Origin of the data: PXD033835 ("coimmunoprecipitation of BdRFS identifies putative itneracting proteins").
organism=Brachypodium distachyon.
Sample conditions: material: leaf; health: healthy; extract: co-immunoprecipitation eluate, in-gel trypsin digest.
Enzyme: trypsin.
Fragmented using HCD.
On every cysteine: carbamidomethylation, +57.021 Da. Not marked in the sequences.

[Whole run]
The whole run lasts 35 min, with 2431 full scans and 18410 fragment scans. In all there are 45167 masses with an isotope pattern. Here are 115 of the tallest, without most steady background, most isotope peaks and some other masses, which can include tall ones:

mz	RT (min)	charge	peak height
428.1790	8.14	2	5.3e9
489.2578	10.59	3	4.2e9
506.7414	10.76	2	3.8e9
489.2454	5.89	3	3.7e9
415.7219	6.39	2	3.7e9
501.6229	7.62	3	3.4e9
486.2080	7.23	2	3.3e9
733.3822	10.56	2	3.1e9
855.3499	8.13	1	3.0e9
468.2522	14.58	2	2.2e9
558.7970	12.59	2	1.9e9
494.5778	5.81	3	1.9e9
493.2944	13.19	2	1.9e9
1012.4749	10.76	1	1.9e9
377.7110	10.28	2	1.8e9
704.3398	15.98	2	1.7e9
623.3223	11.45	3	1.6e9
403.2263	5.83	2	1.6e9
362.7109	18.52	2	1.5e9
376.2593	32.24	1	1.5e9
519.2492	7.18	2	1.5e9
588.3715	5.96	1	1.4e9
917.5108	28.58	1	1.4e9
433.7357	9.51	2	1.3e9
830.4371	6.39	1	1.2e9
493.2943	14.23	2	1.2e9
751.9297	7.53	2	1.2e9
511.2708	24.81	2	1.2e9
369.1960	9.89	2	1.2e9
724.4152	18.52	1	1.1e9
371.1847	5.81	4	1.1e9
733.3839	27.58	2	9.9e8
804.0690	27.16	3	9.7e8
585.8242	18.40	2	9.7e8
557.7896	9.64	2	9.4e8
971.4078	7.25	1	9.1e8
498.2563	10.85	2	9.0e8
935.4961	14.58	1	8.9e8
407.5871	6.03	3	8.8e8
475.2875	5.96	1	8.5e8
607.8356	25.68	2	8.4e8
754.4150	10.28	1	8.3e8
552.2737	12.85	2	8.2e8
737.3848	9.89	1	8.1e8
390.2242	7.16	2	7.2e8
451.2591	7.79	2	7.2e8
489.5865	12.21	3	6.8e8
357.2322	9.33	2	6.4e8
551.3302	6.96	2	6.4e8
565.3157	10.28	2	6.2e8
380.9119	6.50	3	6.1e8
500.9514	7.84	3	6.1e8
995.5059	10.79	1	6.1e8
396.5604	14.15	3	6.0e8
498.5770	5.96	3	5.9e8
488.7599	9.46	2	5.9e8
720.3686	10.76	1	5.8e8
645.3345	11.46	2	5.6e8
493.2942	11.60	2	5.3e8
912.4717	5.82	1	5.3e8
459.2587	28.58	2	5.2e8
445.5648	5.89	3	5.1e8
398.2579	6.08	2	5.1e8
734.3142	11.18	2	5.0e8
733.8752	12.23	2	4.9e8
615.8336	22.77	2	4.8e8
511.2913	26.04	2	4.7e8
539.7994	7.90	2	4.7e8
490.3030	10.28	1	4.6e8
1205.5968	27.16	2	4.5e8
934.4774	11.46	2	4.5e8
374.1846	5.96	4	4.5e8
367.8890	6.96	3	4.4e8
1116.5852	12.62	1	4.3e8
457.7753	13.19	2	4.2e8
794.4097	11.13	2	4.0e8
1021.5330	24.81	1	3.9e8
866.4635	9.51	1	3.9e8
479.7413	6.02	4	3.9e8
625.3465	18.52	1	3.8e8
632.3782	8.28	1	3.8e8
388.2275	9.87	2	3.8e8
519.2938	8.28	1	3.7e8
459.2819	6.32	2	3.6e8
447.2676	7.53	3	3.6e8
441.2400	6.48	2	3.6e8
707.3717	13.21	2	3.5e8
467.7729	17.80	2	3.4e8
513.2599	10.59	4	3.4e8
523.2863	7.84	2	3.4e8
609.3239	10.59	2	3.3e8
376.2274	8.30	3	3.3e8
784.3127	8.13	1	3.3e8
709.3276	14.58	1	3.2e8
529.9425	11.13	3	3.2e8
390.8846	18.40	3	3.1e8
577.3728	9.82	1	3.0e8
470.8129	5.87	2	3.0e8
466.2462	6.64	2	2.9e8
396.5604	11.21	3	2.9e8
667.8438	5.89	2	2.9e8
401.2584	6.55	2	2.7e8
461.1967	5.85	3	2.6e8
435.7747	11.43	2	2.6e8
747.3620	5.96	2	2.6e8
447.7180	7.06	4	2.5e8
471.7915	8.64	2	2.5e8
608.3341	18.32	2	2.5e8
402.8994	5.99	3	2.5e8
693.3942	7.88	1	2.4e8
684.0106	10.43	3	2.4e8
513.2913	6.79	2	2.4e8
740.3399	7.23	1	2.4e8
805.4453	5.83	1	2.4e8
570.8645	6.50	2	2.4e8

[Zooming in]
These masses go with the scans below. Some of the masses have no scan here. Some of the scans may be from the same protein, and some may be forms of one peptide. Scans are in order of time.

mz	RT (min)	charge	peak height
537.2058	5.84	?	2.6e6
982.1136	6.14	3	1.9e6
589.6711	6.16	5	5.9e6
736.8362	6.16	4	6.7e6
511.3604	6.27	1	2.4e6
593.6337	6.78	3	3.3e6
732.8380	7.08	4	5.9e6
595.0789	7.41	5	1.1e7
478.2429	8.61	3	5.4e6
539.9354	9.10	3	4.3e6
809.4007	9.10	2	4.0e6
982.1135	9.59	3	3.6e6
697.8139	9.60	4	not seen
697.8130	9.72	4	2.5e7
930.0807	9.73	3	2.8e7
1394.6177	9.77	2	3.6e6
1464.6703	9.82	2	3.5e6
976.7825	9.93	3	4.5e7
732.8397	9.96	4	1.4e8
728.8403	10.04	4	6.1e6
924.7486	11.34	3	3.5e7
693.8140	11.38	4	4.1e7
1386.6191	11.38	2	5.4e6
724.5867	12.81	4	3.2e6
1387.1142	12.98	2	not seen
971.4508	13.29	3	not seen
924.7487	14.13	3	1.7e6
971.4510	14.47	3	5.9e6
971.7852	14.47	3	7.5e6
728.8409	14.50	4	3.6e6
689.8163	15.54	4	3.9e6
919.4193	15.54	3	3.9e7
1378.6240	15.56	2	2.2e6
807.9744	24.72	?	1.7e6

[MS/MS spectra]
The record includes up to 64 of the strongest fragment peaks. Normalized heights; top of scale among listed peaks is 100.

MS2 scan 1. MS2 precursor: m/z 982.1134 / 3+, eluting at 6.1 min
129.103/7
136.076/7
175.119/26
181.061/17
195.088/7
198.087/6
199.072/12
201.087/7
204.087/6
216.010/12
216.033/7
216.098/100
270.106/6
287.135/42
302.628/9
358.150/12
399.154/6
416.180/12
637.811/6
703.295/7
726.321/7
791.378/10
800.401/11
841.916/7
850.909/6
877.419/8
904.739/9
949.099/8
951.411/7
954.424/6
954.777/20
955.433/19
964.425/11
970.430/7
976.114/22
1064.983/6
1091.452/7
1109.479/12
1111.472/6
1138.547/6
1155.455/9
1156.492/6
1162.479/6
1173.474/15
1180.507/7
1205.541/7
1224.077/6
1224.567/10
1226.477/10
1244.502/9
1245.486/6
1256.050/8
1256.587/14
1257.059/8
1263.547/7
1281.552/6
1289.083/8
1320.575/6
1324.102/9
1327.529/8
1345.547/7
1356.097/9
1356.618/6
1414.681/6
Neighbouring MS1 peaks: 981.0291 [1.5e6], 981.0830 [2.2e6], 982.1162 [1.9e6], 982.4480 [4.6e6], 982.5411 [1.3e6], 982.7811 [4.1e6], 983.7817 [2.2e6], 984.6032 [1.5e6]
Sequences that fit:
* SQAETGEIKGHYLNATAGTCEEM[+15.9949]M[+15.9949]KR | 0.90
Source protein: Ribulose bisphosphate carboxylase large chain (rbcL, B3TN59)
Peak labels: y1 = 175.119; y5 = 726.321; y9 = 1173.474; y10 = 1244.502; y11 = 1345.547; y18²⁺ = 1064.983; b2 = 216.098; b3 = 287.135; b4 = 416.180; b7 = 703.295; b11 = 1138.547; b13 = 1414.681; b15²⁺ = 800.401; b16²⁺ = 850.909; y9-H2O = 1155.455; y10-CH4SO = 1180.507; y10-H2O = 1226.477; y11-CH4SO = 1281.552; y11-H2O = 1327.529; y21-H2O²⁺ = 1205.541; y22-H2O²⁺ = 1256.050; y22-NH3²⁺ = 1256.587; y23-H2O²⁺ = 1320.575; y24-H2O²⁺ = 1356.097; y24-NH3²⁺ = 1356.618; b2-H2O = 198.087; b2-NH3 = 199.072; b3-NH3 = 270.106; b4-NH3 = 399.154; b15-H2O²⁺ = 791.378; b16-H2O²⁺ = 841.916; b17-H2O²⁺ = 877.419; p-H2O³⁺ = 976.114; internal-GH = 195.088; internal-AE = 201.087; internal-GHY = 358.150; immonium Y = 136.076

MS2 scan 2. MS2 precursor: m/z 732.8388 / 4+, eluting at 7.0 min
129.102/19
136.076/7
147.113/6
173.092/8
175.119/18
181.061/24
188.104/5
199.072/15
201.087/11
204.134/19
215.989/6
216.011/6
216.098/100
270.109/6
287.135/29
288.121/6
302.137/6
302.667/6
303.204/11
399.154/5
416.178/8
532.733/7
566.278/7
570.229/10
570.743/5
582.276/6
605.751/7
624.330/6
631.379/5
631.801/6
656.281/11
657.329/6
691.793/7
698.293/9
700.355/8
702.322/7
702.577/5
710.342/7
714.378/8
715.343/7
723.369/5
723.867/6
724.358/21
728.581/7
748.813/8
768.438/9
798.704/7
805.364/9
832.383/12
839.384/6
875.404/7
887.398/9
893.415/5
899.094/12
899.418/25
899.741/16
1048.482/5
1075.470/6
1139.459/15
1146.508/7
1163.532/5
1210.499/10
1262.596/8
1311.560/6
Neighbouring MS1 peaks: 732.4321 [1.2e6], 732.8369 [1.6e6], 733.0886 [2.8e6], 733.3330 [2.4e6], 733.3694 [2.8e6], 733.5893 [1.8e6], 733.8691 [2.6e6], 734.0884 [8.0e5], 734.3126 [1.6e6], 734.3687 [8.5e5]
Sequences that fit:
* SQAETGEIKGHYLNATAGTCEEM[+15.9949]MKR | 0.30
* SQAETGEIKGHYLNATAGTCEEMM[+15.9949]KR | 0.30
Source protein: Ribulose bisphosphate carboxylase large chain (rbcL, B3TN59), if the peptide is right
Peak labels, assuming the first: y1 = 175.119; y5 = 710.342; y6 = 839.384; b2 = 216.098; b3 = 287.135; b4 = 416.178; y9-H2O = 1139.459; y9-H2O²⁺ = 570.229; y10-H2O = 1210.499; y10-H2O²⁺ = 605.751; y11-H2O = 1311.560; y11-H2O²⁺ = 656.281; y12-H2O²⁺ = 691.793; y13-H2O²⁺ = 748.813; y14-H2O²⁺ = 805.364; y15-NH3²⁺ = 887.398; y18-NH3²⁺ = 1048.482; b2-NH3 = 199.072; b3-NH3 = 270.109; b4-NH3 = 399.154; a2 = 188.104; p-NH3⁴⁺ = 728.581; internal-AT = 173.092; internal-AE = 201.087; internal-ETG = 288.121; internal-AET = 302.137; immonium Y = 136.076
Likely also present: MSGGDHIHAGTVVGK [z=2] - y1 = 147.113; y2 = 204.134; y3 = 303.204; y7 = 631.379; b7 = 698.293; y8 = 768.438; b12 = 1163.532; b13 = 1262.596

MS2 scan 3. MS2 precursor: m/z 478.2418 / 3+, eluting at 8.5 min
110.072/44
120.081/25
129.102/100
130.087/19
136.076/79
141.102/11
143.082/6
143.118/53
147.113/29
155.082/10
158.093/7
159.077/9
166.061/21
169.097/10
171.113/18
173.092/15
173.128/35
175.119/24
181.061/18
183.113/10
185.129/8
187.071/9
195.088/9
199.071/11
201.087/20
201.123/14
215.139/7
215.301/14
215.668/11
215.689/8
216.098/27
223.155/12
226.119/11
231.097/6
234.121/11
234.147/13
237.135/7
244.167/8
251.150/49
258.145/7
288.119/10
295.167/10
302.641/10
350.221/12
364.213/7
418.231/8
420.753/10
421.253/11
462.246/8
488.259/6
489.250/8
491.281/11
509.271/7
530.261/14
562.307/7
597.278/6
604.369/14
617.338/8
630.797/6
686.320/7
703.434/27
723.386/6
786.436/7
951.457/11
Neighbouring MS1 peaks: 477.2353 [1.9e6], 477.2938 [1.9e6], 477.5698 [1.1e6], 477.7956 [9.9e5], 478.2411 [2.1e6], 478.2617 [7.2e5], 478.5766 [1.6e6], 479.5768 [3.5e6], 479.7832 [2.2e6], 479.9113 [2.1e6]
Sequences that fit:
* SQAETGEIKGHYL | 0.80
Source protein: Ribulose bisphosphate carboxylase large chain (rbcL, B3TN59), if the peptide is right
Peak labels: y2 = 295.167; y4 = 489.250; y5 = 617.338; y9²⁺ = 509.271; b2 = 216.098; b2-NH3 = 199.071; immonium H = 110.072; immonium Y = 136.076

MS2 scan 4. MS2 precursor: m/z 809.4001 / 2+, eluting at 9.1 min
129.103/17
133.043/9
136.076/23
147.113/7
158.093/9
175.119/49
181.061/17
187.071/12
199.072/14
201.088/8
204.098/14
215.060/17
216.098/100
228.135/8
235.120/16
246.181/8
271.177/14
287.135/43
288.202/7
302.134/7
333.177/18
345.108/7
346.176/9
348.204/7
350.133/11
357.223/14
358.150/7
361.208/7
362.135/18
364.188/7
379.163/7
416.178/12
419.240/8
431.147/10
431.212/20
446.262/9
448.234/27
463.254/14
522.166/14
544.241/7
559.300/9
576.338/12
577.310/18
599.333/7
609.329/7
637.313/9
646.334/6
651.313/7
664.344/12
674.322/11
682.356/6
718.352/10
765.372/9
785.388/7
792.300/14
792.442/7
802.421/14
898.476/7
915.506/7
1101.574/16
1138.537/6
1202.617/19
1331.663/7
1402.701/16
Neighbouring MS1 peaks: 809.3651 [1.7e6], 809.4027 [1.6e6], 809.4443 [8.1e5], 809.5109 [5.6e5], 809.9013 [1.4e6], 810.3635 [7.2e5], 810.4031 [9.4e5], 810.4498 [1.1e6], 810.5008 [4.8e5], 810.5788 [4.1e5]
Compared with scan 1, this peptide measures about 1326.53 Da lighter. Shared peaks include that scan's b2, b3 and b4.
Sequences that fit:
* SQAETGEIKGHYLNA | 0.99
Source protein: Ribulose bisphosphate carboxylase large chain (rbcL, B3TN59)
Peak labels: y2 = 204.098; y6 = 674.322; y7 = 802.421; y8 = 915.506; y10 = 1101.574; y11 = 1202.617; y12 = 1331.663; y13 = 1402.701; b2 = 216.098; b3 = 287.135; b4 = 416.178; b12²⁺ = 651.313; y2-NH3 = 187.071; y7-NH3 = 785.388; y8-NH3 = 898.476; b2-NH3 = 199.072; internal-AET = 302.134; internal-GHY = 358.150; immonium Y = 136.076

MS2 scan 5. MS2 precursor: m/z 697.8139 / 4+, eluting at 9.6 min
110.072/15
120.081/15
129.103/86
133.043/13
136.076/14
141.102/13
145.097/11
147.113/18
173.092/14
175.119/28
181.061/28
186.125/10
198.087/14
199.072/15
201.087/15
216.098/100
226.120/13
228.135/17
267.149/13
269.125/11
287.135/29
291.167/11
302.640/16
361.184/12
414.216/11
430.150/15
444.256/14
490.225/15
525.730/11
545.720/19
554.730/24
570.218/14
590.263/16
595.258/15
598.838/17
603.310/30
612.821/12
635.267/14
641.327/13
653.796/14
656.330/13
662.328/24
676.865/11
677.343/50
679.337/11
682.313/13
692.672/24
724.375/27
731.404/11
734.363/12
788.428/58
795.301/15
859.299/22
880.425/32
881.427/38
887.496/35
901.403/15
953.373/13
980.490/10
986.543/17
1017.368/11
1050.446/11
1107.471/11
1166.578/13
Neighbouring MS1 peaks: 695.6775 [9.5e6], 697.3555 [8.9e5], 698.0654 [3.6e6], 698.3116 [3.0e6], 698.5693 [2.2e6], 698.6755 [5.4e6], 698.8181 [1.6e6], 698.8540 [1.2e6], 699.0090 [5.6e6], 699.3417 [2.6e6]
Against scan 1, the neutral mass is about 156.09 Da lighter. Shared peaks include scan 1's b2 and b3. Moved by the same mass: scan 1's y9 to 1017.368 (y8 here).
Sequences that fit:
* SQAETGEIKGHYLNATAGTCEEM[+15.9949]M[+15.9949]K | 0.90
Source protein: Ribulose bisphosphate carboxylase large chain (rbcL, B3TN59)
Peak labels: y1 = 147.113; y6 = 859.299; y6²⁺ = 430.150; y8 = 1017.368; b2 = 216.098; b3 = 287.135; y1-H2O = 129.103; y5-CH4SO = 635.267; y6-CH4SO = 795.301; y8-CH4SO = 953.373; b2-H2O = 198.087; b2-NH3 = 199.072; b3-H2O = 269.125; internal-HYL = 414.216; immonium H = 110.072; immonium C(cam) = 133.043; immonium Y = 136.076

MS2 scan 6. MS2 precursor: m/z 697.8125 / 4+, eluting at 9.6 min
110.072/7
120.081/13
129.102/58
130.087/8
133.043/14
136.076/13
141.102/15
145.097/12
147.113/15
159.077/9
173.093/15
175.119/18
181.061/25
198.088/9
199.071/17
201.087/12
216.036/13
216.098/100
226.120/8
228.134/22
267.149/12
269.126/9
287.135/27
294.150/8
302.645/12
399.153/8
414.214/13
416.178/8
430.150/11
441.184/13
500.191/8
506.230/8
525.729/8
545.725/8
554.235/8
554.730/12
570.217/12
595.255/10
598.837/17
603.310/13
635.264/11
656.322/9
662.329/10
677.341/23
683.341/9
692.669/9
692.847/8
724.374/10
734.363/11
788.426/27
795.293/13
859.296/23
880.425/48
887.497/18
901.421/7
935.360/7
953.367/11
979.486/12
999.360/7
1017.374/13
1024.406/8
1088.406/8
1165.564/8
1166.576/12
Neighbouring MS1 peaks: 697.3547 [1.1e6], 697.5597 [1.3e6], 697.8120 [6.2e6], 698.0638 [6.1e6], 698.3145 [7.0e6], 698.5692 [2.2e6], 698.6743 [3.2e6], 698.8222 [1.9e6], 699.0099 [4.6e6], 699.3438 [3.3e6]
Same precursor as scan 5 and at about the same time. Shared peaks include scan 5's b2, b3, y1, y6, y6²⁺ and y8.
Sequences that fit:
* SQAETGEIKGHYLNATAGTCEEM[+15.9949]M[+15.9949]K | 0.90
Source protein: Ribulose bisphosphate carboxylase large chain (rbcL, B3TN59)
Peak labels: y1 = 147.113; y2 = 294.150; y3 = 441.184; y6 = 859.296; y6²⁺ = 430.150; y8 = 1017.374; y9 = 1088.406; b2 = 216.098; b3 = 287.135; b4 = 416.178; y1-H2O = 129.102; y1-NH3 = 130.087; y4-CH4SO = 506.230; y8-CH4SO = 953.367; y8-H2O = 999.360; y9-CH4SO = 1024.406; b2-H2O = 198.088; b2-NH3 = 199.071; b3-H2O = 269.126; b4-NH3 = 399.153; internal-HYL = 414.214; immonium H = 110.072; immonium C(cam) = 133.043; immonium Y = 136.076

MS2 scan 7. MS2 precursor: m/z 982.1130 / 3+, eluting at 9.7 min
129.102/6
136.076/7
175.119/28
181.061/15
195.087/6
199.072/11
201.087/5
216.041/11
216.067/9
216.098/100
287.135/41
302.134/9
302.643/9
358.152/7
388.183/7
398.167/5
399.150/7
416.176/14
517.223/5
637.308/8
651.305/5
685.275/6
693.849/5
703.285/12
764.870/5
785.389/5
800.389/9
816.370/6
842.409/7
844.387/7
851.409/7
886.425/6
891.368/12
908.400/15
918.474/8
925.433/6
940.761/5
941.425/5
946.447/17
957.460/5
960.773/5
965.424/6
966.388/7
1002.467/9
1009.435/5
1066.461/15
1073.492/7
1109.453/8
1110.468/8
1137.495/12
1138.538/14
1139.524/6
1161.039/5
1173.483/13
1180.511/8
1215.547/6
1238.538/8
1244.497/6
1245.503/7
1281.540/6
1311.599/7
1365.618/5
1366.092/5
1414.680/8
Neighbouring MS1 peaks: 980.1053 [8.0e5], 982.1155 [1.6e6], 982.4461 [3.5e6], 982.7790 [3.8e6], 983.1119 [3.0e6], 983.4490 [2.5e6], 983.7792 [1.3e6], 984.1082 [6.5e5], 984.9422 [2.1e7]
Same precursor as scan 1, but 4 min later. Recurring here: scan 1's b4, b7, b11, b13, b15²⁺, y1, y9 and y10.
Sequences that fit:
* SQAETGEIKGHYLNATAGTCEEM[+15.9949]M[+15.9949]KR | 0.99
Source protein: Ribulose bisphosphate carboxylase large chain (rbcL, B3TN59)
Peak labels: y1 = 175.119; y9 = 1173.483; y10 = 1244.497; b2 = 216.098; b3 = 287.135; b4 = 416.176; b5 = 517.223; b7 = 703.285; b8 = 816.370; b11 = 1138.538; b12²⁺ = 651.305; b13 = 1414.680; b14²⁺ = 764.870; b15²⁺ = 800.389; b17²⁺ = 886.425; y10-CH4SO = 1180.511; b2-NH3 = 199.072; b4-H2O = 398.167; b4-NH3 = 399.150; b7-H2O = 685.275; b16-NH3²⁺ = 842.409; a4 = 388.183; p-CH4SO³⁺ = 960.773; internal-GH = 195.087; internal-AE = 201.087; internal-AET = 302.134; internal-GHY = 358.152; immonium Y = 136.076; y10 iso1 = 1245.503

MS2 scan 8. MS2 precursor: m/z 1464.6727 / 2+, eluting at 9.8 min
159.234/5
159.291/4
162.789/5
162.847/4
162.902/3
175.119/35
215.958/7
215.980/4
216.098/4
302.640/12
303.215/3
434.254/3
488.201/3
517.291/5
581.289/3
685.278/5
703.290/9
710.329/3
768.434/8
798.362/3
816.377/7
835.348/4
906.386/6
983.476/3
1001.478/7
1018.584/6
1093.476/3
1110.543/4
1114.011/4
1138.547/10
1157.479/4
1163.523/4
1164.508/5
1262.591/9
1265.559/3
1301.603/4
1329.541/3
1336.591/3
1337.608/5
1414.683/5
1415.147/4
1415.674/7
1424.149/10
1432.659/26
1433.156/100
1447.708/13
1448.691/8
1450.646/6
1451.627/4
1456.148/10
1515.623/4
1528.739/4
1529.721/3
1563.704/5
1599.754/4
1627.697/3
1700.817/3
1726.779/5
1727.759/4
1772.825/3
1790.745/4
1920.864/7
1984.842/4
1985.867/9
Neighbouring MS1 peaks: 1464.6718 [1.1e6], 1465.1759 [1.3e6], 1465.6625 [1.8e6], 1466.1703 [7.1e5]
Against scan 7, the neutral mass is about 15.99 Da lighter. The peaks in common include that scan's b2, b7, b8, b11, b13 and y1. Shifted by that mass: scan 7's y9 to 1157.479.
Sequences that fit:
* SQAETGEIKGHYLNATAGTCEEM[+15.9949]MKR | 0.95
* SQAETGEIKGHYLNATAGTCEEMM[+15.9949]KR | 0.05
Source protein: Ribulose bisphosphate carboxylase large chain (rbcL, B3TN59)
Peak labels, assuming the first: y1 = 175.119; y2 = 303.215; y3 = 434.254; y4 = 581.289; y5 = 710.329; y9 = 1157.479; y11 = 1329.541; y14 = 1627.697; y17 = 1984.842; b2 = 216.098; b7 = 703.290; b8 = 816.377; b10 = 1001.478; b11 = 1138.547; b12 = 1301.603; b13 = 1414.683; b14 = 1528.739; b15 = 1599.754; b16 = 1700.817; y4-CH4SO = 517.291; y9-CH4SO = 1093.476; y10-CH4SO = 1164.508; y11-CH4SO = 1265.559; y12-CH4SO = 1336.591; y13-CH4SO = 1450.646; y15-CH4SO = 1726.779; y17-CH4SO = 1920.864; b7-H2O = 685.278; b8-H2O = 798.362; b10-H2O = 983.476; p-CH4SO²⁺ = 1432.659; p-NH3²⁺ = 1456.148

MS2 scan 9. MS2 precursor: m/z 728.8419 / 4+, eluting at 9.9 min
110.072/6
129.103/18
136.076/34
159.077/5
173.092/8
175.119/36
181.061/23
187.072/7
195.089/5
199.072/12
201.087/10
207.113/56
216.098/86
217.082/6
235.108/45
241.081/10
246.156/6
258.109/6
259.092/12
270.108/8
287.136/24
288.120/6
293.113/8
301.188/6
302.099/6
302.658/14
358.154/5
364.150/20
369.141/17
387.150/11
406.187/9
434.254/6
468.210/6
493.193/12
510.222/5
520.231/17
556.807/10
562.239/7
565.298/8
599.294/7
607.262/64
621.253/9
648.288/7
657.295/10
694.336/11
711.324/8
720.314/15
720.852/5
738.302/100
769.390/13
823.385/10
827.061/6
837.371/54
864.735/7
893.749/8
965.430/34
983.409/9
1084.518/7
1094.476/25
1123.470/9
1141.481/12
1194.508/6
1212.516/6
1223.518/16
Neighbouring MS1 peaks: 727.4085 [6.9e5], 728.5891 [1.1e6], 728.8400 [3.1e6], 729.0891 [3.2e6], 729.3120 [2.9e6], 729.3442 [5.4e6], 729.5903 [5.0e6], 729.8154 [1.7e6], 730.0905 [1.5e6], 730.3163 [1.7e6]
Compared with scan 8, the neutral mass is about 15.99 Da lighter. Recurring here: scan 8's b2, y1 and y3. Shifted by that mass: scan 8's y4 to 565.298, y5 to 694.336, y9 to 1141.481.
Sequences that fit:
* SQAETGEIKGHYLNATAGTCEEMMKR | 0.90
Source protein: Ribulose bisphosphate carboxylase large chain (rbcL, B3TN59)
Peak labels: y1 = 175.119; y3 = 434.254; y4 = 565.298; y5 = 694.336; y6 = 823.385; y7 = 983.409; y9 = 1141.481; y10 = 1212.516; y11²⁺ = 657.295; b2 = 216.098; b3 = 287.136; y9-H2O = 1123.470; y9-H2O²⁺ = 562.239; y10-H2O = 1194.508; y11-H2O²⁺ = 648.288; b2-NH3 = 199.072; b3-NH3 = 270.108; internal-ETG = 288.120; internal-GHY = 358.154; immonium H = 110.072; immonium Y = 136.076

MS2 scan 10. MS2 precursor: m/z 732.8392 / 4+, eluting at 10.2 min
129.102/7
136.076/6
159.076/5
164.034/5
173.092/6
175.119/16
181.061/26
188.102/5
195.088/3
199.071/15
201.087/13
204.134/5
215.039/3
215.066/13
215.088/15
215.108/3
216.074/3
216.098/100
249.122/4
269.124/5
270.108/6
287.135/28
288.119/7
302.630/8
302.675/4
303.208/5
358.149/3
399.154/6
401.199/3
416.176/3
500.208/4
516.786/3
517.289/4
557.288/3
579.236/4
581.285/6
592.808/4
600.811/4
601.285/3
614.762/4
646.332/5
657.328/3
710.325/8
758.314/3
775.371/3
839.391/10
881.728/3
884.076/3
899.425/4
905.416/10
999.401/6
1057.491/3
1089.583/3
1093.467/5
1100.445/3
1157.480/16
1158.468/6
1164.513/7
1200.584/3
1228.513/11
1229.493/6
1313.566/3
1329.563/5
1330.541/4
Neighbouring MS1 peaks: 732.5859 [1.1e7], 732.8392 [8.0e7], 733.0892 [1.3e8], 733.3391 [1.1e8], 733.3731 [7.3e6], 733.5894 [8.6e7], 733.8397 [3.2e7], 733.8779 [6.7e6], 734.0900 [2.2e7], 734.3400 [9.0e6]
Same neutral mass as scan 8, at another charge and at about the same time. A modification may sit on another residue here, which would move the fragments between the two sites. Shared peaks include scan 8's b2, y1, y4, y5, y9 and y11.
Sequences that fit:
* SQAETGEIKGHYLNATAGTCEEMM[+15.9949]KR | 0.50
* SQAETGEIKGHYLNATAGTCEEM[+15.9949]MKR | 0.45
Source protein: Ribulose bisphosphate carboxylase large chain (rbcL, B3TN59)
Peak labels, assuming the first: y1 = 175.119; y4 = 581.285; y5 = 710.325; y6 = 839.391; y7 = 999.401; y7²⁺ = 500.208; y8 = 1100.445; y9 = 1157.480; y9²⁺ = 579.236; y10 = 1228.513; y10²⁺ = 614.762; y11 = 1329.563; b2 = 216.098; b3 = 287.135; b4 = 416.176; b24²⁺ = 1313.566; y4-CH4SO = 517.289; y5-CH4SO = 646.332; y6-CH4SO = 775.371; y10-CH4SO = 1164.513; b2-NH3 = 199.071; b3-H2O = 269.124; b3-NH3 = 270.108; b4-NH3 = 399.154; a2 = 188.102; internal-TG = 159.076; internal-AT = 173.092; internal-GH = 195.088; internal-AE = 201.087; internal-ETG = 288.119; internal-GHY = 358.149; immonium Y = 136.076

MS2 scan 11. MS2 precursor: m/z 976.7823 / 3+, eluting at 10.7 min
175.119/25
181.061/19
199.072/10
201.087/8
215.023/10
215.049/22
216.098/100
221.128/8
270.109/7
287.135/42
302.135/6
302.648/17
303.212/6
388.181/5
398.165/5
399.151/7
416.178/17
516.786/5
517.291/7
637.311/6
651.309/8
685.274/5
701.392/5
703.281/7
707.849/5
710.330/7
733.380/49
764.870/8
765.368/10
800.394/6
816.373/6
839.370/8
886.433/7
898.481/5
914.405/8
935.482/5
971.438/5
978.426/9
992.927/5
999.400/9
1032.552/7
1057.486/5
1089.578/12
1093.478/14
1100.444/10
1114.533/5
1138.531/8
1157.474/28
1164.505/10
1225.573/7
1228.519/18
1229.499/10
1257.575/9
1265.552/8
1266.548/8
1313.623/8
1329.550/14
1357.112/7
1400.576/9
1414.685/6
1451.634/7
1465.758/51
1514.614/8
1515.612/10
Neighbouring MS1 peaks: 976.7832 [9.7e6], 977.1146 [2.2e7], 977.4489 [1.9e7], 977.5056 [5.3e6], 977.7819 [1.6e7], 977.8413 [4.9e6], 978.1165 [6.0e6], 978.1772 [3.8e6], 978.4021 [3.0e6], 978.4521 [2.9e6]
Sequences that fit:
* SQAETGEIKGHYLNATAGTCEEM[+15.9949]MKR | 0.50
* SQAETGEIKGHYLNATAGTCEEMM[+15.9949]KR | 0.50
Source protein: Ribulose bisphosphate carboxylase large chain (rbcL, B3TN59)
Peak labels, assuming the first: y1 = 175.119; y2 = 303.212; y5 = 710.330; y6 = 839.370; y7 = 999.400; y8 = 1100.444; y9 = 1157.474; y10 = 1228.519; y11 = 1329.550; y12 = 1400.576; y13 = 1514.614; y17²⁺ = 992.927; y24²⁺ = 1357.112; b2 = 216.098; b3 = 287.135; b4 = 416.178; b7 = 703.281; b8 = 816.373; b11 = 1138.531; b12²⁺ = 651.309; b13 = 1414.685; b13²⁺ = 707.849; b14²⁺ = 764.870; b15²⁺ = 800.394; b17²⁺ = 886.433; y4-CH4SO = 517.291; y9-CH4SO = 1093.478; y10-CH4SO = 1164.505; y11-CH4SO = 1265.552; b2-NH3 = 199.072; b3-NH3 = 270.109; b4-H2O = 398.165; b4-NH3 = 399.151; b7-H2O = 685.274; a4 = 388.181; internal-AE = 201.087; internal-AET = 302.135; b14²⁺ iso1 = 765.368; y11-CH4SO iso1 = 1266.548; y13 iso1 = 1515.612

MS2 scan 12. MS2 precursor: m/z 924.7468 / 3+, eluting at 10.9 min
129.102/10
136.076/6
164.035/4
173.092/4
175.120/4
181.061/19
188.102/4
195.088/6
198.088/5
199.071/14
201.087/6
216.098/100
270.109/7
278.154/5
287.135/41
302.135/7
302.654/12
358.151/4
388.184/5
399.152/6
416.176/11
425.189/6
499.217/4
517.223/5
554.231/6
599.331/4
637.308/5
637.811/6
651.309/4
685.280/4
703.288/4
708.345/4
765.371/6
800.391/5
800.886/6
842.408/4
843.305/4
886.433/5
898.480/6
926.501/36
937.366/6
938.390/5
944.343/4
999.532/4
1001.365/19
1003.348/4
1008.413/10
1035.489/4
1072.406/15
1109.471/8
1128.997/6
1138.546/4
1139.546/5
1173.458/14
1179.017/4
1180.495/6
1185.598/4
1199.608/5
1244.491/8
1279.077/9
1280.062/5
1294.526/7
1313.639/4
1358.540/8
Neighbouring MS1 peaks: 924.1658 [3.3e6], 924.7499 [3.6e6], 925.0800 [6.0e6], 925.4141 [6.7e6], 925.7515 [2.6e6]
Relative to scan 6, the neutral mass is about 16.00 Da lighter. Shared peaks include that scan's b2, b3 and b4. Shifted by that mass: scan 6's y2 to 278.154, y3 to 425.189, y6 to 843.305, y8 to 1001.365, y9 to 1072.406.
Sequences that fit:
* SQAETGEIKGHYLNATAGTCEEM[+15.9949]MK | 0.85
* SQAETGEIKGHYLNATAGTCEEMM[+15.9949]K | 0.15
Source protein: Ribulose bisphosphate carboxylase large chain (rbcL, B3TN59)
Peak labels, assuming the first: y2 = 278.154; y3 = 425.189; y4 = 554.231; y6 = 843.305; y7 = 944.343; y8 = 1001.365; y9 = 1072.406; y10 = 1173.458; y11 = 1244.491; y12 = 1358.540; y18²⁺ = 1035.489; y21²⁺ = 1179.017; y23²⁺ = 1279.077; b2 = 216.098; b3 = 287.135; b4 = 416.176; b5 = 517.223; b7 = 703.288; b11 = 1138.546; b12²⁺ = 651.309; b15²⁺ = 800.391; b17²⁺ = 886.433; y1-H2O = 129.102; y9-CH4SO = 1008.413; y11-CH4SO = 1180.495; b2-H2O = 198.088; b2-NH3 = 199.071; b3-NH3 = 270.109; b4-NH3 = 399.152; b5-H2O = 499.217; b7-H2O = 685.280; b16-NH3²⁺ = 842.408; a2 = 188.102; a4 = 388.184; internal-AT = 173.092; internal-GH = 195.088; internal-AE = 201.087; internal-AET = 302.135; internal-GHY = 358.151; immonium Y = 136.076; b15²⁺ iso1 = 800.886; b11 iso1 = 1139.546

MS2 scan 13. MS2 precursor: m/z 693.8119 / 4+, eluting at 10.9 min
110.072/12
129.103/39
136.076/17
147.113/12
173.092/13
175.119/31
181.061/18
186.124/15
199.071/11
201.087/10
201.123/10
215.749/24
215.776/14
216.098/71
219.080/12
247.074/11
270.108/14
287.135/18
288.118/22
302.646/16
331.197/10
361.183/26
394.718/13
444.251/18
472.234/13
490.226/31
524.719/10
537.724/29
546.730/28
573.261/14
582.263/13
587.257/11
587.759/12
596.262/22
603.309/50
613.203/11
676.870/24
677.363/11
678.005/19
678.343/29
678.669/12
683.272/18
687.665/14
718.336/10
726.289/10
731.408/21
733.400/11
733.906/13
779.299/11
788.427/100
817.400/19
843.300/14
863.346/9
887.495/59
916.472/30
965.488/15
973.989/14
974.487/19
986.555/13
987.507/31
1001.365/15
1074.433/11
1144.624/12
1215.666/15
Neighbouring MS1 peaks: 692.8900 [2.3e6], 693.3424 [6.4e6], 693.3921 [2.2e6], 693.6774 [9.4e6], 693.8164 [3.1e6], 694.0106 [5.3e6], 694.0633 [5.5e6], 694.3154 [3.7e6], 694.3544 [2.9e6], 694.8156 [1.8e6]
Sequences that fit:
* SQAETGEIKGHYLNATAGTCEEM[+15.9949]MK | 0.45
* SQAETGEIKGHYLNATAGTCEEMM[+15.9949]K | 0.45
Source protein: Ribulose bisphosphate carboxylase large chain (rbcL, B3TN59)
Peak labels, assuming the first: y1 = 147.113; y5 = 683.272; y6 = 843.300; y8 = 1001.365; b2 = 216.098; b3 = 287.135; b13³⁺ = 472.234; y1-H2O = 129.103; b2-NH3 = 199.071; b3-NH3 = 270.108; immonium H = 110.072; immonium Y = 136.076

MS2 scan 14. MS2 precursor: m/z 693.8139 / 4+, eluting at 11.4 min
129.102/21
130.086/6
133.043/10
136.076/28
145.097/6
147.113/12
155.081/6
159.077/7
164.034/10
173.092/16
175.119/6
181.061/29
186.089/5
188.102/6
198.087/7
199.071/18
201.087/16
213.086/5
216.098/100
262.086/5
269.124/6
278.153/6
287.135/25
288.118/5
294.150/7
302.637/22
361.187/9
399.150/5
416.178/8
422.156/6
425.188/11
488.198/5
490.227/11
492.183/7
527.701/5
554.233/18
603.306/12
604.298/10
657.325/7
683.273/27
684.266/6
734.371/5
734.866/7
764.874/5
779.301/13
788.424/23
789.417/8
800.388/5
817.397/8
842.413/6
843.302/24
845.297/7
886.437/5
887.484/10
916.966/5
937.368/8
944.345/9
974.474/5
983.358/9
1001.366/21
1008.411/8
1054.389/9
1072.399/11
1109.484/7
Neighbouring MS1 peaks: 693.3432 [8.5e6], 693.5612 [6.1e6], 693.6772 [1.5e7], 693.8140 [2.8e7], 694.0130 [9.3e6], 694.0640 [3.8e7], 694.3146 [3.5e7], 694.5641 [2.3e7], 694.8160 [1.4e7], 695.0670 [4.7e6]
The same neutral mass as scan 12, at another charge. A modification may sit on another residue here, which would move the fragments between the two sites. Recurring here: that scan's b15²⁺, b17²⁺, y3, y4, y6, y7, y8 and y9.
Sequences that fit:
* SQAETGEIKGHYLNATAGTCEEMM[+15.9949]K | 0.50
* SQAETGEIKGHYLNATAGTCEEM[+15.9949]MK | 0.45
Source protein: Ribulose bisphosphate carboxylase large chain (rbcL, B3TN59)
Peak labels, assuming the first: y1 = 147.113; y2 = 294.150; y3 = 425.188; y4 = 554.233; y5 = 683.273; y6 = 843.302; y6²⁺ = 422.156; y7 = 944.345; y8 = 1001.366; y9 = 1072.399; b2 = 216.098; b3 = 287.135; b4 = 416.178; b14²⁺ = 764.874; b15²⁺ = 800.388; b17²⁺ = 886.437; y1-H2O = 129.102; y1-NH3 = 130.086; y6-CH4SO = 779.301; y8-H2O = 983.358; y8-H2O²⁺ = 492.183; y9-CH4SO = 1008.411; y9-H2O = 1054.389; y9-H2O²⁺ = 527.701; b2-H2O = 198.087; b2-NH3 = 199.071; b3-H2O = 269.124; b4-NH3 = 399.150; b16-NH3²⁺ = 842.413; a2 = 188.102; internal-AT-CO = 145.097; internal-AT-H2O = 155.081; internal-TG = 159.077; internal-AT = 173.092; internal-NA = 186.089; internal-AE = 201.087; internal-TC = 262.086; internal-ETG = 288.118; immonium C(cam) = 133.043; immonium Y = 136.076

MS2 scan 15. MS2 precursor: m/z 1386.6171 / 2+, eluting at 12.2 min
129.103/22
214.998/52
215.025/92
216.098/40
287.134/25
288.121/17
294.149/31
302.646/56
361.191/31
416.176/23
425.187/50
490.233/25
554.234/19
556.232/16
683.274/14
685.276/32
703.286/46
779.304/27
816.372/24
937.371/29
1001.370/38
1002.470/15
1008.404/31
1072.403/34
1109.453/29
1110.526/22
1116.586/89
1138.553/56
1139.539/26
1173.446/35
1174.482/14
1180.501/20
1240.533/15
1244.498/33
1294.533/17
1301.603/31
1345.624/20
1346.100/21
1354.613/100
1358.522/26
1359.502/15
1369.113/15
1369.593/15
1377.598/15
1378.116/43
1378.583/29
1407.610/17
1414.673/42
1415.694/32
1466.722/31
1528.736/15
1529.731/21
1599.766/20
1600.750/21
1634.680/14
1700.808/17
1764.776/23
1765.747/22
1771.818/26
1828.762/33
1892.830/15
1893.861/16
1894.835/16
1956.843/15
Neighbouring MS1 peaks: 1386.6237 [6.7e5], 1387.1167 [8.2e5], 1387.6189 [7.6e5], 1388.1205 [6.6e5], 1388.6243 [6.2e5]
Same neutral mass as scan 12, in a different charge state. A modification may sit on another residue here, which would move the fragments between the two sites. Shared peaks include that scan's b11, y3, y4, y8, y9, y10, y11 and y12.
Sequences that fit:
* SQAETGEIKGHYLNATAGTCEEMM[+15.9949]K | 0.90
* SQAETGEIKGHYLNATAGTCEEM[+15.9949]MK | 0.05
Source protein: Ribulose bisphosphate carboxylase large chain (rbcL, B3TN59)
Peak labels, assuming the first: y2 = 294.149; y3 = 425.187; y4 = 554.234; y5 = 683.274; y8 = 1001.370; y9 = 1072.403; y10 = 1173.446; y11 = 1244.498; y12 = 1358.522; y14 = 1634.680; y16 = 1828.762; y17 = 1956.843; b2 = 216.098; b3 = 287.134; b4 = 416.176; b7 = 703.286; b8 = 816.372; b11 = 1138.553; b12 = 1301.603; b13 = 1414.673; b14 = 1528.736; b15 = 1599.766; b16 = 1700.808; y1-H2O = 129.103; y3-CH4SO = 361.191; y4-CH4SO = 490.233; y6-CH4SO = 779.304; y8-CH4SO = 937.371; y9-CH4SO = 1008.404; y10-CH4SO = 1109.453; y12-CH4SO = 1294.533; y13-CH4SO = 1407.610; b6-H2O = 556.232; b7-H2O = 685.276; p-CH4SO²⁺ = 1354.613; p-H2O²⁺ = 1377.598; p-NH3²⁺ = 1378.116; b14 iso1 = 1529.731

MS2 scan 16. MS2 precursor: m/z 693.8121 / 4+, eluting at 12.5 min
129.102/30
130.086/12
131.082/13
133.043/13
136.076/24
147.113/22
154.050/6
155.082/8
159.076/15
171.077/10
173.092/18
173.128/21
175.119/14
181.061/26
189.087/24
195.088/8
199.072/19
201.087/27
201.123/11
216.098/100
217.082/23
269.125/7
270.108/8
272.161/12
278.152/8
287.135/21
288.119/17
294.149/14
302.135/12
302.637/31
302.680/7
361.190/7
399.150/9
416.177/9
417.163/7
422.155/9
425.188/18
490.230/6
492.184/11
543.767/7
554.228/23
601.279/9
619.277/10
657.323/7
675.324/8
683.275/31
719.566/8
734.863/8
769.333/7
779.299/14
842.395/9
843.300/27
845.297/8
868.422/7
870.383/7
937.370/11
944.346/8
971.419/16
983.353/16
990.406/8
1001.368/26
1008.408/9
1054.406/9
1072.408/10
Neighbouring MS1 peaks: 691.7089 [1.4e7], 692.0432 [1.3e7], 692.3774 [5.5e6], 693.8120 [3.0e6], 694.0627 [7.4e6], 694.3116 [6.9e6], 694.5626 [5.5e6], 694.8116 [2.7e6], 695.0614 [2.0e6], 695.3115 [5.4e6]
The same neutral mass as scan 15, in a different charge state and at about the same time. Recurring here: scan 15's b3, b4, y2, y3, y4, y5, y8 and y9.
Sequences that fit:
* SQAETGEIKGHYLNATAGTCEEMM[+15.9949]K | 0.50
* SQAETGEIKGHYLNATAGTCEEM[+15.9949]MK | 0.45
Source protein: Ribulose bisphosphate carboxylase large chain (rbcL, B3TN59)
Peak labels, assuming the first: y1 = 147.113; y2 = 294.149; y3 = 425.188; y4 = 554.228; y5 = 683.275; y6 = 843.300; y6²⁺ = 422.155; y7 = 944.346; y8 = 1001.368; y9 = 1072.408; b2 = 216.098; b3 = 287.135; b4 = 416.177; y1-H2O = 129.102; y1-NH3 = 130.086; y3-CH4SO = 361.190; y4-CH4SO = 490.230; y5-CH4SO = 619.277; y6-CH4SO = 779.299; y8-CH4SO = 937.370; y8-H2O = 983.353; y8-H2O²⁺ = 492.184; y9-CH4SO = 1008.408; y9-H2O = 1054.406; b2-NH3 = 199.072; b3-H2O = 269.125; b3-NH3 = 270.108; b4-NH3 = 399.150; b16-NH3²⁺ = 842.395; internal-TG-CO = 131.082; internal-AT-H2O = 155.082; internal-TG = 159.076; internal-AT = 173.092; internal-GH = 195.088; internal-AE = 201.087; internal-ETG = 288.119; internal-AET = 302.135; internal-ETGE = 417.163; immonium C(cam) = 133.043; immonium Y = 136.076

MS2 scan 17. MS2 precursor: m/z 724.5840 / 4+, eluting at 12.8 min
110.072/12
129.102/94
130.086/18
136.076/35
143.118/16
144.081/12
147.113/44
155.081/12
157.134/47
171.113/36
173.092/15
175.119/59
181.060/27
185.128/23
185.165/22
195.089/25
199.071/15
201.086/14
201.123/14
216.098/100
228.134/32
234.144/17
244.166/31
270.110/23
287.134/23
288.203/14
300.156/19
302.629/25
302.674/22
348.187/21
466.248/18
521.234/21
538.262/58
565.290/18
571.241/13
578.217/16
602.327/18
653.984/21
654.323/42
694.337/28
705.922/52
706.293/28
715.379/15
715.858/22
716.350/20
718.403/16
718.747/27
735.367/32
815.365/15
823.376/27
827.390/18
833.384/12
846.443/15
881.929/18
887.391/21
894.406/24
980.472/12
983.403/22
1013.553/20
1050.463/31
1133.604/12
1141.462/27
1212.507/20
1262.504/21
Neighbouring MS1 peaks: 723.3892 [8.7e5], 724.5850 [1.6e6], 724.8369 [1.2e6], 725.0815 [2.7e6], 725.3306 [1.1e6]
Sequences that fit: none found

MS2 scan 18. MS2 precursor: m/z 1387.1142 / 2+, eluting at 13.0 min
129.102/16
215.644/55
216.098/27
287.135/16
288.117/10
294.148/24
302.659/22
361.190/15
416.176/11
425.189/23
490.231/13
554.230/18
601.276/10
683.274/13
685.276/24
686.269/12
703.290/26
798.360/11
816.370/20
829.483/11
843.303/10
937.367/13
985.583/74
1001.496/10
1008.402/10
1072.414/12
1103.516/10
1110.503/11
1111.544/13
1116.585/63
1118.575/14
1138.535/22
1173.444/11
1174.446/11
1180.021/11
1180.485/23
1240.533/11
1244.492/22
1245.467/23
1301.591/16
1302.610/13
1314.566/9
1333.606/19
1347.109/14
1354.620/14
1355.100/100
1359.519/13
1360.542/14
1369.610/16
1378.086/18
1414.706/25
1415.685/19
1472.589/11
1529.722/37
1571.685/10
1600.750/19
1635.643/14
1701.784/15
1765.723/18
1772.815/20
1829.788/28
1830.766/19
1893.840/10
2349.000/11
Relative to scan 15, the neutral mass is about 0.99 Da heavier. The peaks in common include that scan's b12, y2, y3, y4, y5, y9, y10 and y11. Shifted by that mass: that scan's b14 to 1529.722, b15 to 1600.750, b16 to 1701.784, y12 to 1359.519, y14 to 1635.643.
Sequences that fit:
* SQAETGEIKGHYLN[+0.9840]ATAGTCEEMM[+15.9949]K | 0.98
Source protein: Ribulose bisphosphate carboxylase large chain (rbcL, B3TN59)
Peak labels: y2 = 294.148; y3 = 425.189; y4 = 554.230; y5 = 683.274; y6 = 843.303; y9 = 1072.414; y10 = 1173.444; y11 = 1244.492; y12 = 1359.519; y13 = 1472.589; y14 = 1635.643; b2 = 216.098; b3 = 287.135; b4 = 416.176; b7 = 703.290; b8 = 816.370; b10 = 1001.496; b11 = 1138.535; b12 = 1301.591; b13 = 1414.706; b14 = 1529.722; b15 = 1600.750; b16 = 1701.784; b17 = 1772.815; b21²⁺ = 1110.503; b22 = 2349.000; b23²⁺ = 1240.533; y1-H2O = 129.102; y3-CH4SO = 361.190; y4-CH4SO = 490.231; y8-CH4SO = 937.367; y17-CH4SO = 1893.840; b7-H2O = 685.276; b7-NH3 = 686.269; b8-H2O = 798.360; p-CH4SO²⁺ = 1355.100; p-H2O²⁺ = 1378.086; internal-ETG = 288.117; y10 iso1 = 1174.446

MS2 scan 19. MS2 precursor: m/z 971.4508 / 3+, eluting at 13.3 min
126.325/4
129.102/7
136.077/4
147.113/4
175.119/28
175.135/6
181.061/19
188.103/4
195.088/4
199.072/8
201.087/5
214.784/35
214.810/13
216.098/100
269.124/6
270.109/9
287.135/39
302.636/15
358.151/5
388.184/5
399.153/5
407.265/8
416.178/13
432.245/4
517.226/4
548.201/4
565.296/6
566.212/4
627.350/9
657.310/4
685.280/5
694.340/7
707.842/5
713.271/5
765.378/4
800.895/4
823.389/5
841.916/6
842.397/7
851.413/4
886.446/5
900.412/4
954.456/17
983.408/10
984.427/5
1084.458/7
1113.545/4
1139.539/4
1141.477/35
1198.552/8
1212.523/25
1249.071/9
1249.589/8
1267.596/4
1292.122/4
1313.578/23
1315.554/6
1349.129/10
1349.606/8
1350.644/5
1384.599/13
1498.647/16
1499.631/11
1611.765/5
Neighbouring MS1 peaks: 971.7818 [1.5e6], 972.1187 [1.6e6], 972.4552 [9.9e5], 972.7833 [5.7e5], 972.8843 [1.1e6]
Same neutral mass as scan 9, at another charge, but 3 min later. The peaks in common include scan 9's b3, y1, y4, y5, y6, y7, y9 and y10.
Sequences that fit:
* SQAETGEIKGHYLNATAGTCEEMMKR | 0.99
Source protein: Ribulose bisphosphate carboxylase large chain (rbcL, B3TN59)
Peak labels: y1 = 175.119; y4 = 565.296; y5 = 694.340; y6 = 823.389; y7 = 983.408; y8 = 1084.458; y9 = 1141.477; y10 = 1212.523; y11 = 1313.578; y12 = 1384.599; y13 = 1498.647; y21²⁺ = 1198.552; y22²⁺ = 1249.071; y24²⁺ = 1349.129; b2 = 216.098; b3 = 287.135; b4 = 416.178; b5 = 517.226; b13²⁺ = 707.842; b17²⁺ = 886.446; b2-NH3 = 199.072; b3-H2O = 269.124; b3-NH3 = 270.109; b4-NH3 = 399.153; b7-H2O = 685.280; b16-H2O²⁺ = 841.916; b16-NH3²⁺ = 842.397; a2 = 188.103; a4 = 388.184; internal-GH = 195.088; internal-AE = 201.087; internal-GHY = 358.151; immonium Y = 136.077

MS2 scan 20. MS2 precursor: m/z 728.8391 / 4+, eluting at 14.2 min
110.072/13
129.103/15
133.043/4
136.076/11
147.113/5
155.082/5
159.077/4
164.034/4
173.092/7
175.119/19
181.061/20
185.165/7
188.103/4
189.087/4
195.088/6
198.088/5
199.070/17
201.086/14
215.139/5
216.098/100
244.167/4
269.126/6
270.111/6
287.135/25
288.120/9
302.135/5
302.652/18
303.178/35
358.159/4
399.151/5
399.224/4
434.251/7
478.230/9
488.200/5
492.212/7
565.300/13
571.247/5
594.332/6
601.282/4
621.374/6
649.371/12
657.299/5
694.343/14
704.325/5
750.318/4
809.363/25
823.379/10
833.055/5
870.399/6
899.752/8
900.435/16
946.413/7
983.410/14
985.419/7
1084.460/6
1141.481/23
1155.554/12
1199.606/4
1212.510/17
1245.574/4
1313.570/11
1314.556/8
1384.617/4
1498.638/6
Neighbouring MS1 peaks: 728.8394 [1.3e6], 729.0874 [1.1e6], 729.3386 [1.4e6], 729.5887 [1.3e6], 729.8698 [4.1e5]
The same neutral mass as scan 19, at another charge. The peaks in common include scan 19's y6, y7, y8, y9, y10, y11, y12 and y13.
Sequences that fit:
* SQAETGEIKGHYLNATAGTCEEMMKR | 0.99
Source protein: Ribulose bisphosphate carboxylase large chain (rbcL, B3TN59)
Peak labels: y1 = 175.119; y3 = 434.251; y4 = 565.300; y5 = 694.343; y6 = 823.379; y7 = 983.410; y7²⁺ = 492.212; y8 = 1084.460; y9 = 1141.481; y9²⁺ = 571.247; y10 = 1212.510; y11 = 1313.570; y11²⁺ = 657.299; y12 = 1384.617; y13 = 1498.638; y22³⁺ = 833.055; y24³⁺ = 899.752; b2 = 216.098; b3 = 287.135; b2-H2O = 198.088; b2-NH3 = 199.070; b3-H2O = 269.126; b3-NH3 = 270.111; b4-NH3 = 399.151; a2 = 188.103; internal-AT-H2O = 155.082; internal-TG = 159.077; internal-AT = 173.092; internal-GH = 195.088; internal-AE = 201.086; internal-ETG = 288.120; internal-AET = 302.135; immonium H = 110.072; immonium C(cam) = 133.043; immonium Y = 136.076

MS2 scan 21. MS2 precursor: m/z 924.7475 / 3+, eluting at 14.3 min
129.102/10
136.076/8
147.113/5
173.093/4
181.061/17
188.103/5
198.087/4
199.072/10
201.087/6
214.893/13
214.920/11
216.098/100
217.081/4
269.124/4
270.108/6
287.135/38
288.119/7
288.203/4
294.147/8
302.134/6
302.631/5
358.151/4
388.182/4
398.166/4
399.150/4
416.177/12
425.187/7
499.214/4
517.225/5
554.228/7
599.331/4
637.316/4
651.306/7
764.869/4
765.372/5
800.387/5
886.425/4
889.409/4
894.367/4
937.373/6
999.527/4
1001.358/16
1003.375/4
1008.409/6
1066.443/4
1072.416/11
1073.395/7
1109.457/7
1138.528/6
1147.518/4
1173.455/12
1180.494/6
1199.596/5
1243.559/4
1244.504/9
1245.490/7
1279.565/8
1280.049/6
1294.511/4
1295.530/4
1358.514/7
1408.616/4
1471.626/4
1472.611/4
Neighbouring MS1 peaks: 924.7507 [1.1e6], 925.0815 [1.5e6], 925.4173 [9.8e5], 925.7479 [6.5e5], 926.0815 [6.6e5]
The same neutral mass as scan 15, in a different charge state, but 2 min later. Recurring here: that scan's y2, y3, y4, y8, y9, y10, y11 and y12.
Sequences that fit:
* SQAETGEIKGHYLNATAGTCEEMM[+15.9949]K | 0.90
* SQAETGEIKGHYLNATAGTCEEM[+15.9949]MK | 0.05
Source protein: Ribulose bisphosphate carboxylase large chain (rbcL, B3TN59)
Peak labels, assuming the first: y1 = 147.113; y2 = 294.147; y3 = 425.187; y4 = 554.228; y8 = 1001.358; y9 = 1072.416; y10 = 1173.455; y11 = 1244.504; y12 = 1358.514; y13 = 1471.626; y22²⁺ = 1243.559; b2 = 216.098; b3 = 287.135; b4 = 416.177; b5 = 517.225; b11 = 1138.528; b12²⁺ = 651.306; b14²⁺ = 764.869; b15²⁺ = 800.387; b17²⁺ = 886.425; y1-H2O = 129.102; y8-CH4SO = 937.373; y9-CH4SO = 1008.409; y10-CH4SO = 1109.457; y11-CH4SO = 1180.494; b2-H2O = 198.087; b2-NH3 = 199.072; b3-H2O = 269.124; b3-NH3 = 270.108; b4-H2O = 398.166; b4-NH3 = 399.150; b5-H2O = 499.214; a2 = 188.103; a4 = 388.182; internal-AT = 173.093; internal-AE = 201.087; internal-ETG = 288.119; internal-AET = 302.134; internal-GHY = 358.151; immonium Y = 136.076; b14²⁺ iso1 = 765.372

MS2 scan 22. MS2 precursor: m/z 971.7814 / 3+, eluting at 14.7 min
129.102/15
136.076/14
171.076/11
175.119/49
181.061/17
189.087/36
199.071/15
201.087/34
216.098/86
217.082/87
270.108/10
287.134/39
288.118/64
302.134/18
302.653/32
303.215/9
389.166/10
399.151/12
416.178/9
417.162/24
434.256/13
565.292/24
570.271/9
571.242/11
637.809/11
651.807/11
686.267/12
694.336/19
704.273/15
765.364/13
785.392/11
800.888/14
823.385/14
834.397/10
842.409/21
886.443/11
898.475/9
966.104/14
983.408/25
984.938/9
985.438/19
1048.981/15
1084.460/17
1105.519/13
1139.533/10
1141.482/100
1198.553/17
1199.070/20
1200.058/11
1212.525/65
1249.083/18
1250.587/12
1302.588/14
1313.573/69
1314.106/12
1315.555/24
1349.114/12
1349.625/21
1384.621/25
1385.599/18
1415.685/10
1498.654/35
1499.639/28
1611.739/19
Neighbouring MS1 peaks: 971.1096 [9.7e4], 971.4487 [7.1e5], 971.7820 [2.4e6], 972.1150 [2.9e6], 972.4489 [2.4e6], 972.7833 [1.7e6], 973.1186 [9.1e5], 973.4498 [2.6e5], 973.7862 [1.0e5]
Compared with scan 9, this peptide measures about 0.98 Da heavier. Shared peaks include that scan's y1, y3, y4, y5, y6, y7, y9 and y10. Moved by the same mass: that scan's b2 to 217.082, b3 to 288.118.
Sequences that fit:
* SQ[+0.9840]AETGEIKGHYLNATAGTCEEMMKR | 0.70
Source protein: Ribulose bisphosphate carboxylase large chain (rbcL, B3TN59), if the peptide is right
Peak labels: y1 = 175.119; y2 = 303.215; y3 = 434.256; y4 = 565.292; y5 = 694.336; y6 = 823.385; y7 = 983.408; y8 = 1084.460; y9 = 1141.482; y9²⁺ = 571.242; y10 = 1212.525; y11 = 1313.573; y12 = 1384.621; y13 = 1498.654; y14 = 1611.739; y17²⁺ = 984.938; y18²⁺ = 1048.981; y19²⁺ = 1105.519; y21²⁺ = 1198.553; y22²⁺ = 1249.083; y24²⁺ = 1349.114; b2 = 217.082; b3 = 288.118; b4 = 417.162; b7 = 704.273; b11 = 1139.533; b11²⁺ = 570.271; b12 = 1302.588; b12²⁺ = 651.807; b13 = 1415.685; b14²⁺ = 765.364; b15²⁺ = 800.888; b2-H2O = 199.071; b3-H2O = 270.108; b4-H2O = 399.151; b7-H2O = 686.267; b10-NH3 = 985.438; b16-H2O²⁺ = 842.409; a2 = 189.087; a4 = 389.166; p-NH3³⁺ = 966.104; internal-Q[+0.9840]A = 201.087; internal-NAT = 287.134; internal-AET = 302.134; immonium Y = 136.076; y24²⁺ iso1 = 1349.625

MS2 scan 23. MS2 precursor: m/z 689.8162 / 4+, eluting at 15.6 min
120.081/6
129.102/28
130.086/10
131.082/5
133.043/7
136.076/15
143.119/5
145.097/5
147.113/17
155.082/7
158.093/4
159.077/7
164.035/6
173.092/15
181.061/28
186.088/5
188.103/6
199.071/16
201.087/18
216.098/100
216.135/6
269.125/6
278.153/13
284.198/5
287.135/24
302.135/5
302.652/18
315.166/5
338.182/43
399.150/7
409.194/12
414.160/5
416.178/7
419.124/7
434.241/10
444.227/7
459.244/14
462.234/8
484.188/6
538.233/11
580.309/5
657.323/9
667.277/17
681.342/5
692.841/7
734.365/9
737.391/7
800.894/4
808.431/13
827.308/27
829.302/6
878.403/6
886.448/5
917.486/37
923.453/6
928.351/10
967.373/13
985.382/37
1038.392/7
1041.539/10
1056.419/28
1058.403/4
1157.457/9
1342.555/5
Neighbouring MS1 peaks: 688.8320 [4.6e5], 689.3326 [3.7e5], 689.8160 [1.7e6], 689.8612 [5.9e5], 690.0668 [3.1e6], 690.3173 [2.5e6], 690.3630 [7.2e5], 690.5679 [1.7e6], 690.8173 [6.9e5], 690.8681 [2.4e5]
Relative to scan 12, this peptide measures about 15.98 Da lighter. Recurring here: scan 12's b2, b3, b4, b17²⁺ and y2. Shifted by that mass: scan 12's y6 to 827.308, y7 to 928.351, y8 to 985.382, y9 to 1056.419, y10 to 1157.457.
Sequences that fit:
* SQAETGEIKGHYLNATAGTCEEMMK | 0.99
Source protein: Ribulose bisphosphate carboxylase large chain (rbcL, B3TN59)
Peak labels: y1 = 147.113; y2 = 278.153; y3 = 409.194; y4 = 538.233; y5 = 667.277; y6 = 827.308; y6²⁺ = 414.160; y7 = 928.351; y8 = 985.382; y9 = 1056.419; y10 = 1157.457; y12 = 1342.555; b2 = 216.098; b3 = 287.135; b4 = 416.178; b17²⁺ = 886.448; y1-H2O = 129.102; y1-NH3 = 130.086; y8-H2O = 967.373; y8-H2O²⁺ = 484.188; y9-H2O = 1038.392; b2-NH3 = 199.071; b3-H2O = 269.125; b4-NH3 = 399.150; a2 = 188.103; internal-TG-CO = 131.082; internal-AT-CO = 145.097; internal-AT-H2O = 155.082; internal-NA-CO = 158.093; internal-TG = 159.077; internal-AT = 173.092; internal-NA = 186.088; internal-AE = 201.087; internal-AET = 302.135; internal-CEE = 419.124; internal-YLNA = 462.234; immonium C(cam) = 133.043; immonium Y = 136.076

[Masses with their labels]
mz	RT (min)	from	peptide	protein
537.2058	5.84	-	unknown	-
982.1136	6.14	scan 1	SQAETGEIKGHYLNATAGTCEEM[+15.9949]M[+15.9949]KR	rbcL
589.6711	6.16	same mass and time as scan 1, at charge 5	SQAETGEIKGHYLNATAGTCEEM[+15.9949]M[+15.9949]KR	rbcL
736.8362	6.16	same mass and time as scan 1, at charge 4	SQAETGEIKGHYLNATAGTCEEM[+15.9949]M[+15.9949]KR	rbcL
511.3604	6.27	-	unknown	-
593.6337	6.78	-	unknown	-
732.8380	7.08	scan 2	SQAETGEIKGHYLNATAGTCEEM[+15.9949]MKR (only a guess)	rbcL, if the peptide is right
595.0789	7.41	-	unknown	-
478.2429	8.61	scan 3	SQAETGEIKGHYL (uncertain)	rbcL, if the peptide is right
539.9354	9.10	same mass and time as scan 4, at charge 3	SQAETGEIKGHYLNA	rbcL
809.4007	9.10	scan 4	SQAETGEIKGHYLNA	rbcL
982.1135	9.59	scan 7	SQAETGEIKGHYLNATAGTCEEM[+15.9949]M[+15.9949]KR	rbcL
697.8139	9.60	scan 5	SQAETGEIKGHYLNATAGTCEEM[+15.9949]M[+15.9949]K	rbcL
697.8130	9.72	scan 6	SQAETGEIKGHYLNATAGTCEEM[+15.9949]M[+15.9949]K	rbcL
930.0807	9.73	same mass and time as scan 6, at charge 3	SQAETGEIKGHYLNATAGTCEEM[+15.9949]M[+15.9949]K	rbcL
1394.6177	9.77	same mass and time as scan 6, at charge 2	SQAETGEIKGHYLNATAGTCEEM[+15.9949]M[+15.9949]K	rbcL
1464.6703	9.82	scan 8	SQAETGEIKGHYLNATAGTCEEM[+15.9949]MKR (site uncertain)	rbcL
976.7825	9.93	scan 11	SQAETGEIKGHYLNATAGTCEEM[+15.9949]MKR (site uncertain)	rbcL
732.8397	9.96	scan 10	SQAETGEIKGHYLNATAGTCEEMM[+15.9949]KR (site uncertain)	rbcL
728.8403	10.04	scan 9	SQAETGEIKGHYLNATAGTCEEMMKR	rbcL
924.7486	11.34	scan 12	SQAETGEIKGHYLNATAGTCEEM[+15.9949]MK (site uncertain)	rbcL
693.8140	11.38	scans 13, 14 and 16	SQAETGEIKGHYLNATAGTCEEMM[+15.9949]K (site uncertain)	rbcL
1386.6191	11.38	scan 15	SQAETGEIKGHYLNATAGTCEEMM[+15.9949]K (site uncertain)	rbcL
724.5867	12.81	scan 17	unknown	-
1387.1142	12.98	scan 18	SQAETGEIKGHYLN[+0.9840]ATAGTCEEMM[+15.9949]K	rbcL
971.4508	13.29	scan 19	SQAETGEIKGHYLNATAGTCEEMMKR	rbcL
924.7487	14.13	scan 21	SQAETGEIKGHYLNATAGTCEEMM[+15.9949]K (site uncertain)	rbcL
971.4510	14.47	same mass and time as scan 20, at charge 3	SQAETGEIKGHYLNATAGTCEEMMKR	rbcL
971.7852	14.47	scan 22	SQ[+0.9840]AETGEIKGHYLNATAGTCEEMMKR (uncertain)	rbcL, if the peptide is right
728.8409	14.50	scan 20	SQAETGEIKGHYLNATAGTCEEMMKR	rbcL
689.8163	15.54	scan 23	SQAETGEIKGHYLNATAGTCEEMMK	rbcL
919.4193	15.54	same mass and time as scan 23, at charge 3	SQAETGEIKGHYLNATAGTCEEMMK	rbcL
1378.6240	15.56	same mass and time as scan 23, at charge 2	SQAETGEIKGHYLNATAGTCEEMMK	rbcL
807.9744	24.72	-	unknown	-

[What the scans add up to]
- Scans 1, 4, 5, 6, 7, 8, 9, 10, 11, 12, 13, 14, 15, 16, 18, 19, 20, 21 and 23: 3 peptides of Ribulose bisphosphate carboxylase large chain (rbcL, B3TN59). These scans cover residues 228-253 of its 476 residues. Scans 2, 3 and 22 may belong here too.